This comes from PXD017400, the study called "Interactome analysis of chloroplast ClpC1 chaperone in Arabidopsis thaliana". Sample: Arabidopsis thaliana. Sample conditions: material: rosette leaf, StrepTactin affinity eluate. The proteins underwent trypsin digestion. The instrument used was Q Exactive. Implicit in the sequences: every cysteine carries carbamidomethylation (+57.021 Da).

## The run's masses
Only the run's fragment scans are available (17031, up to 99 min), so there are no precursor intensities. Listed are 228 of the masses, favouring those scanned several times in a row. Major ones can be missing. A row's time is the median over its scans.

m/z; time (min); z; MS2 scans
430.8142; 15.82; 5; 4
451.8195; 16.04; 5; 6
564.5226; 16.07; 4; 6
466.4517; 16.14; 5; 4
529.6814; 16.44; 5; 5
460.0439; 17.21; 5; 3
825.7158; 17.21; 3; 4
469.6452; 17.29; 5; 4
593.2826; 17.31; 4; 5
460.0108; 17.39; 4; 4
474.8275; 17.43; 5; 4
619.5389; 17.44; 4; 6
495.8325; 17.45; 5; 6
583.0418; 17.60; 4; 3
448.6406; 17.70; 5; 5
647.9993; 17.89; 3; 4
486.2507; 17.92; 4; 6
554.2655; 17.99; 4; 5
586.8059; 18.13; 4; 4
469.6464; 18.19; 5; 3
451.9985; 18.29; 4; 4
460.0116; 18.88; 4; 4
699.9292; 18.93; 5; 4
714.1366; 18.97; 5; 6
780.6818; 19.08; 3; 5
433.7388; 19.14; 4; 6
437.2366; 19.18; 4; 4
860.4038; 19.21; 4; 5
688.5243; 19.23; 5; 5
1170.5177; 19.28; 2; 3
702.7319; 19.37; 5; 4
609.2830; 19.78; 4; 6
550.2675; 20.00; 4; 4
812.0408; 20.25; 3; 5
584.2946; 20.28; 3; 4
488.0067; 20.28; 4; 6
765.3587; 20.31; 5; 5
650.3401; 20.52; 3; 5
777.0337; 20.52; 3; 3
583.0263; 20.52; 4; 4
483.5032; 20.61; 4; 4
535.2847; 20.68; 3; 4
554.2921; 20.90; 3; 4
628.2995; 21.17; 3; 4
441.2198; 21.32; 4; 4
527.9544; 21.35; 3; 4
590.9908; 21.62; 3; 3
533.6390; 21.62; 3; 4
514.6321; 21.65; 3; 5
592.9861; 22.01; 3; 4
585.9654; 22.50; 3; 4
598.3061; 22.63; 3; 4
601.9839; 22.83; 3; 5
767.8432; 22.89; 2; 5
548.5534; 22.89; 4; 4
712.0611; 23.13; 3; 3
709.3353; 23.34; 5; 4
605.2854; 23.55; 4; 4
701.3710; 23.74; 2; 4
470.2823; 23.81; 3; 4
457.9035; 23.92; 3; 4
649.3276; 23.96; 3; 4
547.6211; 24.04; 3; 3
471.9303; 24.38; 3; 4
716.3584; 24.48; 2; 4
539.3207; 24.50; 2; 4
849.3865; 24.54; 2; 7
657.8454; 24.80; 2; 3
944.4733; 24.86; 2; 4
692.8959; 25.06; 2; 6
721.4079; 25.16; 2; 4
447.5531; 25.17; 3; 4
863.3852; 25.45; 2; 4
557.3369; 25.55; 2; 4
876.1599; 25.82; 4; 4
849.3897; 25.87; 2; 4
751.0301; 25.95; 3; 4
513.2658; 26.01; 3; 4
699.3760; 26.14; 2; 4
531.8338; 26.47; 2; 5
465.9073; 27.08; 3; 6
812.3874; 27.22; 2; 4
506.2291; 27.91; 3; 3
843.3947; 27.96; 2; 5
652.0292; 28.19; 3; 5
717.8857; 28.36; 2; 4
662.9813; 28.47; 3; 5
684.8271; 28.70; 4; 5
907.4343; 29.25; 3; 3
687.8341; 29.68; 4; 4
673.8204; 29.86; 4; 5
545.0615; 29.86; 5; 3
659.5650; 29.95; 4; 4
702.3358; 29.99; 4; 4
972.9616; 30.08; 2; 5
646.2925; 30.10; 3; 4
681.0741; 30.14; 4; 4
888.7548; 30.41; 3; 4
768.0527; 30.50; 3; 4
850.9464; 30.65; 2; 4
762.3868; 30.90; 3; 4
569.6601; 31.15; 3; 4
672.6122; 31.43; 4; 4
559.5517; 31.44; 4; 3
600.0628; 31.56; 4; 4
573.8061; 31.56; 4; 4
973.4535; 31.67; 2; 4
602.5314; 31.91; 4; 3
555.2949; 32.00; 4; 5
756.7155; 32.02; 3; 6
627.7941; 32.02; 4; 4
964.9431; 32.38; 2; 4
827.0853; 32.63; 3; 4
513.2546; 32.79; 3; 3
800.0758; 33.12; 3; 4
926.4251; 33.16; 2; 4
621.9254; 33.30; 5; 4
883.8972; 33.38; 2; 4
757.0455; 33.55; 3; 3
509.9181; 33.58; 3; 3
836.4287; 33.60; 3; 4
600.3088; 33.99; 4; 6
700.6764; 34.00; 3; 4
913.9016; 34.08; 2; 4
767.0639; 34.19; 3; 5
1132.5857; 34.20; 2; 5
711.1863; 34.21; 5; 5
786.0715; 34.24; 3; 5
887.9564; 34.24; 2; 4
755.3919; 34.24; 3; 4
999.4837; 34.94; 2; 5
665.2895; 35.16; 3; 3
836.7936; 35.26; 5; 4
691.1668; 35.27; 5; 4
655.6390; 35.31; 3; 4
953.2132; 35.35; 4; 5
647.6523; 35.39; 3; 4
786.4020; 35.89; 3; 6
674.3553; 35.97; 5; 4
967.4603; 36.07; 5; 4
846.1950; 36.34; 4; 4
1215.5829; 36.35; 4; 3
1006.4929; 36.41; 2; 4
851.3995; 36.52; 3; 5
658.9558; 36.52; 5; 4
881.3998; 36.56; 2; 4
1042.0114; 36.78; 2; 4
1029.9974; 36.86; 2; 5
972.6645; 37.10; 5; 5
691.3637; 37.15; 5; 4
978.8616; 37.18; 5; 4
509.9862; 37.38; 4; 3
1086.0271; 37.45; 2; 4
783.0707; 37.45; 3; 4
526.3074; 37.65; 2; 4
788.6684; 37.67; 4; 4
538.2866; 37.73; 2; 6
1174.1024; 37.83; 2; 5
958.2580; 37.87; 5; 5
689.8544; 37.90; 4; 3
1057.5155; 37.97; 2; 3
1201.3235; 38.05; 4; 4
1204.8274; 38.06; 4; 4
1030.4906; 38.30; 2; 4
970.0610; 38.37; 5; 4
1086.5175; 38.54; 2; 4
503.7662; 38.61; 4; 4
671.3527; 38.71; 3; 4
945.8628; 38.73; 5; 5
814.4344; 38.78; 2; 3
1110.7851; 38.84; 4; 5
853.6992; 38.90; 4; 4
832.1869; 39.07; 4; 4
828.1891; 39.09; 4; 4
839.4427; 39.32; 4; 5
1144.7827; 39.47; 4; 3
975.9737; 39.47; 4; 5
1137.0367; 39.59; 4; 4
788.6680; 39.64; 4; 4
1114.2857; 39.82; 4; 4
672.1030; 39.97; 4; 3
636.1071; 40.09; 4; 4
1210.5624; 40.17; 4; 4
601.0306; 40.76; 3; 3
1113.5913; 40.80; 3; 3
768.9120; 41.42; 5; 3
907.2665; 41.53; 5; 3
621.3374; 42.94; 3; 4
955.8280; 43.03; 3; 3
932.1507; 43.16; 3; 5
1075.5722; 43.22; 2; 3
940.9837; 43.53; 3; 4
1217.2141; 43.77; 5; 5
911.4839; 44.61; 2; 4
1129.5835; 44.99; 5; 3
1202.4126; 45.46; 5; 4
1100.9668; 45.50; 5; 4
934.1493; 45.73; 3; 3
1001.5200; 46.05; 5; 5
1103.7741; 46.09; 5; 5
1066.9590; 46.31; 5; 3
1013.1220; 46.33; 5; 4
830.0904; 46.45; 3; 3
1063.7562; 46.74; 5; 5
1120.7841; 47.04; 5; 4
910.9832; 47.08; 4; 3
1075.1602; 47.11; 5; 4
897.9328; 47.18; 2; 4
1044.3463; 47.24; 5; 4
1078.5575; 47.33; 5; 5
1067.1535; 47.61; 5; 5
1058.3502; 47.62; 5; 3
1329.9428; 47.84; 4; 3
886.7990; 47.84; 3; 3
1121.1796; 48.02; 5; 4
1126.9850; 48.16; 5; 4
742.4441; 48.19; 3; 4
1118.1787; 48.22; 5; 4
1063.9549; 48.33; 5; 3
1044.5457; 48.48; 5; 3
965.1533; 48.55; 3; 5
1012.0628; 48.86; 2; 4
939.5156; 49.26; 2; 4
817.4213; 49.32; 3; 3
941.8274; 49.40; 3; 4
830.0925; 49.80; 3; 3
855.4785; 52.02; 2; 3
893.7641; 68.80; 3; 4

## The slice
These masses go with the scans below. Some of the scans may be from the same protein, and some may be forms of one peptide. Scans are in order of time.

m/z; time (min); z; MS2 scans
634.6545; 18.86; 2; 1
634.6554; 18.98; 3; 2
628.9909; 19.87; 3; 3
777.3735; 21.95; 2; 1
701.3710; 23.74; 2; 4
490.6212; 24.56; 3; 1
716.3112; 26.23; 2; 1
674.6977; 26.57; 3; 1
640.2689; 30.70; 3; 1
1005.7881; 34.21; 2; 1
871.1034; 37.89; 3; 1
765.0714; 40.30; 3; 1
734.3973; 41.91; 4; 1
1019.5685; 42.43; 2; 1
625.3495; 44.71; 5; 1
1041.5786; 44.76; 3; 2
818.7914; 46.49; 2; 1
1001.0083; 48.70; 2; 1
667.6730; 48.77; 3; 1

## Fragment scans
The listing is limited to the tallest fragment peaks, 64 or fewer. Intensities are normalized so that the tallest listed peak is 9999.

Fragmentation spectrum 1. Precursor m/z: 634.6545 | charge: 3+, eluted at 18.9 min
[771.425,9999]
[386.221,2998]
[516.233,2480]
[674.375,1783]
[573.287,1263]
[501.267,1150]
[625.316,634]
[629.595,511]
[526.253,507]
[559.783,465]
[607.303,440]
Peak labels: 674.38 [y6]; 771.43 [y7 +P]; 386.22 [y7^2+]; 516.23 [b9^2+]; 526.25 [int. PPTET]; 625.32 [int. PPTETV]
Sequence: M[+15.9949]HSKFPASEVPPTETVK at M+1
Reliability: 0.60
Source protein: MAR-binding filament-like protein (At2g14910, O82329), if the peptide is right

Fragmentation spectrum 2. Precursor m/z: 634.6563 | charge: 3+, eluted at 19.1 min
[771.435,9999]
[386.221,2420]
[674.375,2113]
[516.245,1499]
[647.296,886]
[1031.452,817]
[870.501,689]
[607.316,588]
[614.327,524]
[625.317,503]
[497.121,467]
Peak labels: 674.38 [y6]; 771.44 [y7 +P]; 386.22 [y7^2+]; 870.50 [y8 +V]; 647.30 [b5]; 1031.45 [b9]; 516.25 [b9^2+]
Sequence: M[+15.9949]HSKFPASEVPPTETVK at M+1
Reliability: 0.90
Source protein: MAR-binding filament-like protein (At2g14910, O82329)

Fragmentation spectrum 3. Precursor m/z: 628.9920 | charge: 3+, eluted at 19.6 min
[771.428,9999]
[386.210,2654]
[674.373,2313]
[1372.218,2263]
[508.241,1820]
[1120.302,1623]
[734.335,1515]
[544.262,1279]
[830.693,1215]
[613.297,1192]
Peak labels: 674.37 [y6]; 771.43 [y7 +P]; 386.21 [y7^2+]; 508.24 [b9^2+]; 613.30 [b5-H2O]
Sequence: MHSKFPASEVPPTETVK
Reliability: 0.60
Source protein: MAR-binding filament-like protein (At2g14910, O82329), if the peptide is right

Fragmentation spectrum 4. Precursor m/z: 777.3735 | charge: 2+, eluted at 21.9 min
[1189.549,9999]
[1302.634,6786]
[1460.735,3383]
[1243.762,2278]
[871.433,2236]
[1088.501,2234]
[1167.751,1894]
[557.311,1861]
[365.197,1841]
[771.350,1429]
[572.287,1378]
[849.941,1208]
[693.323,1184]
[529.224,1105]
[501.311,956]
Peak labels: 1088.50 [y9]; 1189.55 [y10 +T]; 1302.63 [y11 +I]; 365.20 [b3 +NHI]
Sequence: NHITTEWDTPRPS
Reliability: 0.90
Source protein: Glycolate oxidase 1 (GLO1, Q9LRR9)

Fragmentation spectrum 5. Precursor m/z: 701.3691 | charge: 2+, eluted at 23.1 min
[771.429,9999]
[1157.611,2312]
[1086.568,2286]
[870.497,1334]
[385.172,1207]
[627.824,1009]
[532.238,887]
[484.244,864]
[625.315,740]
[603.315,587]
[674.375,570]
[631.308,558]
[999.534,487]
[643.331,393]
Peak labels: 674.38 [y6]; 771.43 [y7 +P]; 870.50 [y8 +V]; 999.53 [y9 +E]; 1086.57 [y10 +S]; 1157.61 [y11 +A]; 627.82 [y12^2+ +P]; 532.24 [b5]; 631.31 [b6 +V]; 603.32 [a6]; 385.17 [int. PASE]; 484.24 [int. PASEV]
Sequence: FPASEVPPTETVK
Reliability: 0.99
Source protein: MAR-binding filament-like protein (At2g14910, O82329)

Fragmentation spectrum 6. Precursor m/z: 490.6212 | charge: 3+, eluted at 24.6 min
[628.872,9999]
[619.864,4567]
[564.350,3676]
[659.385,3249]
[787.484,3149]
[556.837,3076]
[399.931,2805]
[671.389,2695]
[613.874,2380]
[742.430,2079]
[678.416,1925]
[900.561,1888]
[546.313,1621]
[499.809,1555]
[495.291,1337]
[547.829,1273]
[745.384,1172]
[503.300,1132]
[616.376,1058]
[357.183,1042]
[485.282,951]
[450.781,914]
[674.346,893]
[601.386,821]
Peak labels: 659.39 [y5]; 787.48 [y6 +K]; 900.56 [y7 +L]; 450.78 [y7^2+]; 564.35 [y9^2+ +NL]; 628.87 [y10^2+ +E]; 678.42 [y11^2+ +V]; 619.86 [y10-H2O^2+]
Sequence: GGVENLLKLENRK
Reliability: 0.99
Source protein: 5'-adenylylsulfate reductase 2, chloroplastic (APR2, P92981)

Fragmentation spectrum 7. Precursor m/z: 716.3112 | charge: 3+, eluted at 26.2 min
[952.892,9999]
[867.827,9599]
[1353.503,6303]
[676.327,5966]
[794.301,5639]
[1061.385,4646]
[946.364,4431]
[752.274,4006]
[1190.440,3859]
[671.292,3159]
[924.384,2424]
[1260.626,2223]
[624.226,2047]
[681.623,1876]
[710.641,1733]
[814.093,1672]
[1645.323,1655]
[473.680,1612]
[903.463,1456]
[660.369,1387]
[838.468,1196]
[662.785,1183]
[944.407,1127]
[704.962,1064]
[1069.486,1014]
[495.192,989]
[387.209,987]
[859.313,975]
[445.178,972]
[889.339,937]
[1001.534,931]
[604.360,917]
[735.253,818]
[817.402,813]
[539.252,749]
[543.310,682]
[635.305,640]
Peak labels: 624.23 [y4]; 752.27 [y5 +Q]; 889.34 [y6 +H]; 445.18 [y6^2+]; 946.36 [y7 +G]; 473.68 [y7^2+]; 1061.39 [y8 +D]; 1190.44 [y9 +E]; 1353.50 [y10 +Y]; 794.30 [y12^2+ +SF]; 867.83 [y13^2+ +F]; 924.38 [y14^2+ +L]; 952.89 [y15^2+ +G]; 735.25 [y5-NH3]; 859.31 [y13-NH3^2+]; 1069.49 [b9-NH3]; 710.64 [parent-NH3^3+]
Sequence: NKGLFSFYEDGHQECCR
Reliability: 0.99
Source protein: 5'-adenylylsulfate reductase 2, chloroplastic (APR2, P92981) (or a close relative)

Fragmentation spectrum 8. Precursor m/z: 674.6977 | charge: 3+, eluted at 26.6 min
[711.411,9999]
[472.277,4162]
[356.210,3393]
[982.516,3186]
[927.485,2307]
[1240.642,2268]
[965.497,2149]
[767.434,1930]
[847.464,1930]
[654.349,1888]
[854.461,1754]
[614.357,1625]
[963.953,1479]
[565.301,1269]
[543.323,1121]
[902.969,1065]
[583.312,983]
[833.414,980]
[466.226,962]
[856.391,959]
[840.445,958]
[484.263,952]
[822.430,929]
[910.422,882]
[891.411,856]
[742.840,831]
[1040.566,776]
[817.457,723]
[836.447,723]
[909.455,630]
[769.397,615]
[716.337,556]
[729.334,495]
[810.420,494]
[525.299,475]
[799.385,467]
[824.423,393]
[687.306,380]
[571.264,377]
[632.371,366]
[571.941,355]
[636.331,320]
Peak labels: 472.28 [y4]; 543.32 [y5 +A]; 614.36 [y6 +A]; 711.41 [y7 +P]; 356.21 [y7^2+]; 840.45 [y8 +E]; 927.49 [y9 +S]; 1040.57 [y10 +L]; 1240.64 [y12 +AE]; 847.46 [y16^2+]; 982.52 [b9]; 824.42 [b16^2+]; 525.30 [y5-H2O]; 822.43 [y8-H2O]; 909.46 [y9-H2O]; 902.97 [y17-NH3^2+]; 836.45 [b8-NH3]; 965.50 [b9-NH3]; 583.31 [b11-NH3^2+]; 565.30 [int. PAAPEV]; 654.35 [int. PEKVAE]
Sequence: SLQPEKVAELSEPAAPEVK
Reliability: 0.99
Source protein: MAR-binding filament-like protein (At2g14910, O82329)

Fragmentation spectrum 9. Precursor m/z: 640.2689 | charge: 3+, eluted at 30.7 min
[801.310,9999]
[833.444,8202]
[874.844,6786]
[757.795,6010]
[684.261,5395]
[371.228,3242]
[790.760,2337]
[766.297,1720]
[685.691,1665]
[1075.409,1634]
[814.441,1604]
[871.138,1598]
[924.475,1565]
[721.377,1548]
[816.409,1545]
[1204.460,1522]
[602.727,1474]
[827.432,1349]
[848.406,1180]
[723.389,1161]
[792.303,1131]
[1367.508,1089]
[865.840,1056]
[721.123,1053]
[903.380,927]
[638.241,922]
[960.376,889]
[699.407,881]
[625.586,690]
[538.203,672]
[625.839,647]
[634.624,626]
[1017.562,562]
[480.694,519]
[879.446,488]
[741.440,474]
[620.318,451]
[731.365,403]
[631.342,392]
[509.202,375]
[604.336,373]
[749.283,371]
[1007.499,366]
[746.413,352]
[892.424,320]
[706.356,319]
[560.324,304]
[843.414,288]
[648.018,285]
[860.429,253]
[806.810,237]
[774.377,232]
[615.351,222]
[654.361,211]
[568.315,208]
Peak labels: 509.20 [y3 +CCR[+14.0157]]; 638.24 [y4 +E]; 766.30 [y5 +Q]; 960.38 [y7 +GH]; 480.69 [y7^2+]; 1075.41 [y8 +D]; 538.20 [y8^2+]; 1204.46 [y9 +E]; 602.73 [y9^2+]; 1367.51 [y10 +Y]; 684.26 [y10^2+]; 757.80 [y11^2+ +F]; 801.31 [y12^2+ +S]; 874.84 [y13^2+ +F]; 865.84 [b14^2+]; 749.28 [y5-NH3]; 792.30 [y12-H2O^2+]
Sequence: GLFSFYEDGHQECCR[+14.0157]
Reliability: 0.55
Could also be: GLFSFYEDGHQE[+14.0157]CCR (0.30)
Source protein: 5'-adenylylsulfate reductase 2, chloroplastic (APR2, P92981) (or a close relative)

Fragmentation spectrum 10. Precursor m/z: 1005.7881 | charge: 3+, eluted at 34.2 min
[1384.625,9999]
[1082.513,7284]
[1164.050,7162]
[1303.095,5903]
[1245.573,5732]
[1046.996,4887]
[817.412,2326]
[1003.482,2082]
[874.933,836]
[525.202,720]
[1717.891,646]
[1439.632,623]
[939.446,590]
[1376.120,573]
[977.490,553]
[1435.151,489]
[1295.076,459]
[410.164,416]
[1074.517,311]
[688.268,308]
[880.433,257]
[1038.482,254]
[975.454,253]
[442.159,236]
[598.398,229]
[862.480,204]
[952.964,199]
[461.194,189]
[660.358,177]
Peak labels: 977.49 [y8]; 817.41 [y13^2+]; 874.93 [y14^2+ +D]; 939.45 [y15^2+ +E]; 1003.48 [y17^2+ +GA]; 1047.00 [y18^2+ +S]; 1082.51 [y19^2+ +A]; 1164.05 [y20^2+ +Y]; 1245.57 [y21^2+ +Y]; 1303.10 [y22^2+ +D]; 1384.63 [y23^2+ +Y]; 525.20 [b4]; 688.27 [b5 +Y]; 1038.48 [y18-NH3^2+]; 442.16 [int. YDY]
Sequence: M[+15.9949]VYDYYASGAEDQWTLQENRNAFAR at M+1
Reliability: 0.90
Source protein: Glycolate oxidase 1 (GLO1, Q9LRR9) (or a close relative)

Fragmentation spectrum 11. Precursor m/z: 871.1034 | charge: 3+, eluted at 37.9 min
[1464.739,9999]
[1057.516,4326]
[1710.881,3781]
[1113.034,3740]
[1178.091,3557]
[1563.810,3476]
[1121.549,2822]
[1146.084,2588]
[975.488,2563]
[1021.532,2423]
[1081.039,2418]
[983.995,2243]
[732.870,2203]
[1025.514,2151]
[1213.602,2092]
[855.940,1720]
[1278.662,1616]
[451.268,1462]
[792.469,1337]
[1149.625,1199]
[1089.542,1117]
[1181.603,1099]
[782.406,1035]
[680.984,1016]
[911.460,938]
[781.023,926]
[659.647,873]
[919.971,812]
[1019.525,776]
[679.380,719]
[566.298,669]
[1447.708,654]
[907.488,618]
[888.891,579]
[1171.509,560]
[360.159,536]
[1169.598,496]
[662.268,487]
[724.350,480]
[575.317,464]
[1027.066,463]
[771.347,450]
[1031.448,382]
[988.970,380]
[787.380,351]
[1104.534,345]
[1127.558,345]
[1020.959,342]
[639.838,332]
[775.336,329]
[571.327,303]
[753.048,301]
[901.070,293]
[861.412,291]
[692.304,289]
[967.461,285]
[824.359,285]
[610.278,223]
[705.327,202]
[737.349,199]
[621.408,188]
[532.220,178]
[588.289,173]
Peak labels: 451.27 [y3 +YLR]; 566.30 [y4 +D]; 679.38 [y5 +L]; 792.47 [y6 +L]; 907.49 [y7 +D]; 1021.53 [y8 +N]; 1149.63 [y9 +K]; 575.32 [y9^2+]; 1278.66 [y10 +E]; 639.84 [y10^2+]; 1464.74 [y12 +GE]; 732.87 [y12^2+]; 1563.81 [y13 +V]; 782.41 [y13^2+]; 1710.88 [y14 +F]; 855.94 [y14^2+]; 919.97 [y15^2+ +Q]; 984.00 [y16^2+ +Q]; 1057.52 [y17^2+ +M[+15.9949]]; 1121.55 [y18^2+ +Q]; 1178.09 [y19^2+ +L]; 1213.60 [y20^2+ +A]; 1447.71 [y12-NH3]; 724.35 [y12-NH3^2+]; 911.46 [y15-NH3^2+]; 975.49 [y16-NH3^2+]; 1025.51 [y17-CH4SO^2+]; 1089.54 [y18-CH4SO^2+]; 1113.03 [y18-NH3^2+]; 1146.08 [y19-CH4SO^2+]; 1181.60 [y20-CH4SO^2+]; 1031.45 [b9-NH3]; 787.38 [b14-NH3^2+]; 532.22 [int. QM[+15.9949]QQ]
Sequence: NAALQM[+15.9949]QQFVGEEKNDLLDYLR
Reliability: 0.99
Source protein: MAR-binding filament-like protein (At2g14910, O82329)

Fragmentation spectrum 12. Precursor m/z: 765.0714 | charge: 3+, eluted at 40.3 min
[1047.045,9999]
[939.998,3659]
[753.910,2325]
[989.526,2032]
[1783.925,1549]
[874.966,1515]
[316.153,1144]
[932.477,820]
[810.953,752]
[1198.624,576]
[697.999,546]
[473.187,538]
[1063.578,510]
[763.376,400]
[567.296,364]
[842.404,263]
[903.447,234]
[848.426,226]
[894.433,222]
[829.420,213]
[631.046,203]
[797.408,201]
Peak labels: 810.95 [y14^2+]; 940.00 [y16^2+ +EE]; 989.53 [y17^2+ +V]; 1047.05 [y18^2+ +D]; 316.15 [b3 +TVD]; 473.19 [int. DVEE]
Sequence: TVDVEELSVEERNLLSVAYK
Reliability: 0.60
Source protein: 14-3-3-like protein GF14 psi (GRF3, P42644), if the peptide is right

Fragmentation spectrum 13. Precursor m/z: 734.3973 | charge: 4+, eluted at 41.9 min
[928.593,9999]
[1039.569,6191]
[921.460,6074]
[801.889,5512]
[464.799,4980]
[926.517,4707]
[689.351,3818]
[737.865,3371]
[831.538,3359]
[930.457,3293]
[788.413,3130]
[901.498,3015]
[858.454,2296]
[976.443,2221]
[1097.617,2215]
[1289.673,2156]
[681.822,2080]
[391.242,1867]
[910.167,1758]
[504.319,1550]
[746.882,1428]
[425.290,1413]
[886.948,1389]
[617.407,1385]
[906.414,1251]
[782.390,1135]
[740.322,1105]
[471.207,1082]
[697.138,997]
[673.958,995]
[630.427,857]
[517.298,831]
Peak labels: 391.24 [y3 +FPK]; 504.32 [y4 +L]; 617.41 [y5 +L]; 831.54 [y7 +TI]; 928.59 [y8 +P]; 464.80 [y8^2+]; 976.44 [b9]; 737.87 [b13^2+]; 801.89 [b14^2+ +Q]; 886.95 [b16^2+ +LG]; 930.46 [b17^2+ +S]; 740.32 [b7-H2O]; 921.46 [b17-H2O^2+]
Sequence: ADGEQKEFAKQELQLGSFPTILLFPK
Reliability: 0.90
Source protein: 5'-adenylylsulfate reductase 2, chloroplastic (APR2, P92981)

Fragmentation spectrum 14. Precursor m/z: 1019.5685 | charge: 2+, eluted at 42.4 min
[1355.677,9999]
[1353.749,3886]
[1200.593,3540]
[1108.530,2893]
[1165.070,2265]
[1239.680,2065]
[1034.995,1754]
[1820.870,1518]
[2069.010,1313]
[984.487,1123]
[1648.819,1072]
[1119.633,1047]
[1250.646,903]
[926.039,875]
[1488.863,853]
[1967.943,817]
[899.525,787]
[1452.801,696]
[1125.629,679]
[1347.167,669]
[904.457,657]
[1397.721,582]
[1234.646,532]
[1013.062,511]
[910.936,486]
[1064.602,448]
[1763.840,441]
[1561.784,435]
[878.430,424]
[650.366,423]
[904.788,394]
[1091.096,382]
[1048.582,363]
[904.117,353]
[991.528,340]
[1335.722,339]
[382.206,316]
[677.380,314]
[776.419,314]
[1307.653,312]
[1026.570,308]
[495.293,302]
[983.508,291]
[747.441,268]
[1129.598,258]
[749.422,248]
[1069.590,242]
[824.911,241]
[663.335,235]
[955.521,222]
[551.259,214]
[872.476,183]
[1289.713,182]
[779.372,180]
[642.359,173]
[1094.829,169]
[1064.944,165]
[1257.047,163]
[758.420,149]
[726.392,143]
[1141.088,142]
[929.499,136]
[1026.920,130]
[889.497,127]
Peak labels: no ion series assigned
Sequence: no confident match

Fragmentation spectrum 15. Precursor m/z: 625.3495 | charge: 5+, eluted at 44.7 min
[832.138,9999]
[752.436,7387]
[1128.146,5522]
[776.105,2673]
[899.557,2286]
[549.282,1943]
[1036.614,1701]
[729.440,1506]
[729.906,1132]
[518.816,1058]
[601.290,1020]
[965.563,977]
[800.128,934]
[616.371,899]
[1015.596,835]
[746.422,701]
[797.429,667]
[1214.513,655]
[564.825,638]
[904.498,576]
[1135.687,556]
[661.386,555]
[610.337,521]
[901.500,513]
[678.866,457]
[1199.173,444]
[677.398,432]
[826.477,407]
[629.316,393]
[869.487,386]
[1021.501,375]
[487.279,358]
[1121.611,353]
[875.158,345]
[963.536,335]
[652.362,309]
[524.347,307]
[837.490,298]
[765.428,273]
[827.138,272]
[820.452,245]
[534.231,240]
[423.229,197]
Peak labels: 616.37 [y6]; 729.44 [y7 +L]; 899.56 [y9 +GL]; 1036.61 [y10 +H]; 518.82 [y10^2+]; 1135.69 [y11 +V]; 661.39 [y13^2+ +SV]; 901.50 [y17^2+]; 965.56 [y18^2+ +K]; 1128.15 [y21^2+ +PEV]; 752.44 [y21^3+]; 776.11 [y22^3+ +A]; 1199.17 [y23^2+ +A]; 832.14 [y24^3+ +P]; 875.16 [y25^3+ +E]; 629.32 [b6]
Sequence: VAELSEPAAPEVKETIHSVVHGLLATLSPK
Reliability: 0.90
Source protein: MAR-binding filament-like protein (At2g14910, O82329)

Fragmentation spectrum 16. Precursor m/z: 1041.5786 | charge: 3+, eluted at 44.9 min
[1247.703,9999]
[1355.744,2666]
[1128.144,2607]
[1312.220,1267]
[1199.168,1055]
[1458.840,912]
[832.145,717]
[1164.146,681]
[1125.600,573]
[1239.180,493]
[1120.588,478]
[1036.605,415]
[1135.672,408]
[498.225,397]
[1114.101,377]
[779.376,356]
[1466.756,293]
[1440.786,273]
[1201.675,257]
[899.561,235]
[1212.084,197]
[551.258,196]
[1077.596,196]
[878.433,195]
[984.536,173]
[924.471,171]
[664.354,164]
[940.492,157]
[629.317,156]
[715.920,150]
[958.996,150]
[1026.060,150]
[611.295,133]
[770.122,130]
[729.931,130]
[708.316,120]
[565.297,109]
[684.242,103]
Same neutral mass as scan 15, at another charge and at about the same time. Shared peaks include scan 15's b6, y9, y10, y11, y21^2+ and y23^2+.
Peak labels: 899.56 [y9]; 1036.61 [y10 +H]; 1135.67 [y11 +V]; 1458.84 [y14 +HSV]; 729.93 [y14^2+]; 1128.14 [y21^2+]; 1199.17 [y23^2+ +AA]; 1247.70 [y24^2+ +P]; 1312.22 [y25^2+ +E]; 1355.74 [y26^2+ +S]; 629.32 [b6]; 1239.18 [y24-NH3^2+]; 611.30 [b6-H2O]; 565.30 [int. PAAPEV]
Sequence: VAELSEPAAPEVKETIHSVVHGLLATLSPK
Reliability: 0.90
Source protein: MAR-binding filament-like protein (At2g14910, O82329)

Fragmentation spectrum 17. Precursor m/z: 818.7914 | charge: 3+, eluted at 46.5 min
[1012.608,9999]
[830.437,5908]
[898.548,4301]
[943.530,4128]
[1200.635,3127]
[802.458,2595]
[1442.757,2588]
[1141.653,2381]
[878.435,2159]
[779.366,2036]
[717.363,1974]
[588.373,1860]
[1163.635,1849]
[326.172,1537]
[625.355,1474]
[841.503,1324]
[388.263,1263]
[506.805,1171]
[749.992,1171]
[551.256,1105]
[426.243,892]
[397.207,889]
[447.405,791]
Peak labels: no ion series assigned
Sequence: unknown

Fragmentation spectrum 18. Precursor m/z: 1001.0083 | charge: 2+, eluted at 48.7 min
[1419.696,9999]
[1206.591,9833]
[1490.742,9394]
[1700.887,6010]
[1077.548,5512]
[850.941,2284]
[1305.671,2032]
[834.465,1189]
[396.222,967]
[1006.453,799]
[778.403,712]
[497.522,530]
Peak labels: 834.47 [y6]; 1077.55 [y9 +GAD]; 1206.59 [y10 +E]; 1305.67 [y11 +V]; 1419.70 [y12 +N]; 1490.74 [y13 +A]; 1700.89 [y15 +PL]; 850.94 [y15^2+]; 396.22 [int. NPLA]
Sequence: WNPLANVEGADVWNFLR
Reliability: 0.90
Source protein: 5'-adenylylsulfate reductase 2, chloroplastic (APR2, P92981)

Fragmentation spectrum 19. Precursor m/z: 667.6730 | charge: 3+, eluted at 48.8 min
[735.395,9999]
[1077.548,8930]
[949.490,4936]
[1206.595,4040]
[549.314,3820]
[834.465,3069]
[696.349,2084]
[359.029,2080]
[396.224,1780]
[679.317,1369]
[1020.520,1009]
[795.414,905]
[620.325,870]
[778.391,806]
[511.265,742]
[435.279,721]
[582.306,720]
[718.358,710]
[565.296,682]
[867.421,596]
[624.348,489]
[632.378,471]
Same neutral mass as scan 18, at another charge and at about the same time. Recurring here: scan 18's y6, y9 and y10.
Peak labels: 435.28 [y3 +FLR]; 549.31 [y4 +N]; 735.40 [y5 +W]; 834.47 [y6 +V]; 949.49 [y7 +D]; 1020.52 [y8 +A]; 1077.55 [y9 +G]; 1206.60 [y10 +E]; 511.27 [b4]; 582.31 [b5 +A]; 696.35 [b6 +N]; 795.41 [b7 +V]; 718.36 [y5-NH3]; 679.32 [b6-NH3]; 778.39 [b7-NH3]; 396.22 [int. NPLA]
Sequence: WNPLANVEGADVWNFLR
Reliability: 0.99
Source protein: 5'-adenylylsulfate reductase 2, chloroplastic (APR2, P92981)

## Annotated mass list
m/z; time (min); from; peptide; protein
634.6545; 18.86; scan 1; M[+15.9949]HSKFPASEVPPTETVK at M+1 (uncertain); MAR-binding filament-like protein (O82329), if the peptide is right
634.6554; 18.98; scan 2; M[+15.9949]HSKFPASEVPPTETVK at M+1; MAR-binding filament-like protein (O82329)
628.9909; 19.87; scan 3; MHSKFPASEVPPTETVK (uncertain); MAR-binding filament-like protein (O82329), if the peptide is right
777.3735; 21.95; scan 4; NHITTEWDTPRPS; GLO1
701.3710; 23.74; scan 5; FPASEVPPTETVK; MAR-binding filament-like protein (O82329)
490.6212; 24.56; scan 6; GGVENLLKLENRK; APR2
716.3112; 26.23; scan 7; NKGLFSFYEDGHQECCR; APR2 (or a close relative)
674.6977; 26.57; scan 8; SLQPEKVAELSEPAAPEVK; MAR-binding filament-like protein (O82329)
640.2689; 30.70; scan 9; GLFSFYEDGHQECCR[+14.0157] (site uncertain); APR2 (or a close relative)
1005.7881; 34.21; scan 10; M[+15.9949]VYDYYASGAEDQWTLQENRNAFAR at M+1; GLO1 (or a close relative)
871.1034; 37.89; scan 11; NAALQM[+15.9949]QQFVGEEKNDLLDYLR; MAR-binding filament-like protein (O82329)
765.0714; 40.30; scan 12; TVDVEELSVEERNLLSVAYK (uncertain); GRF3, if the peptide is right
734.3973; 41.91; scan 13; ADGEQKEFAKQELQLGSFPTILLFPK; APR2
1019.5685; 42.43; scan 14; unassigned; -
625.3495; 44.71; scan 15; VAELSEPAAPEVKETIHSVVHGLLATLSPK; MAR-binding filament-like protein (O82329)
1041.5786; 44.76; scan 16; VAELSEPAAPEVKETIHSVVHGLLATLSPK; MAR-binding filament-like protein (O82329)
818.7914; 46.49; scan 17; unassigned; -
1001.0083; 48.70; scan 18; WNPLANVEGADVWNFLR; APR2
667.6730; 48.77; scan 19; WNPLANVEGADVWNFLR; APR2

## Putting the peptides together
- Scans 2, 5, 8, 11, 15 and 16: 5 peptides of MAR-binding filament-like protein (At2g14910, O82329). These scans cover residues 243-317 of its 386 residues. Scans 1 and 3 may belong here too.
- Scans 4 and 10: 2 peptides of Glycolate oxidase 1 (GLO1, Q9LRR9). These scans cover residues 20-44 and 352-364 of its 367 residues. 1 of the peptides could also come from a close relative.
- Scans 6, 7, 9, 13, 18 and 19: 5 peptides of 5'-adenylylsulfate reductase 2, chloroplastic (APR2, P92981). These scans cover residues 180-196, 251-267, 350-362 and 403-428 of its 454 residues. 2 of the peptides could also come from a close relative.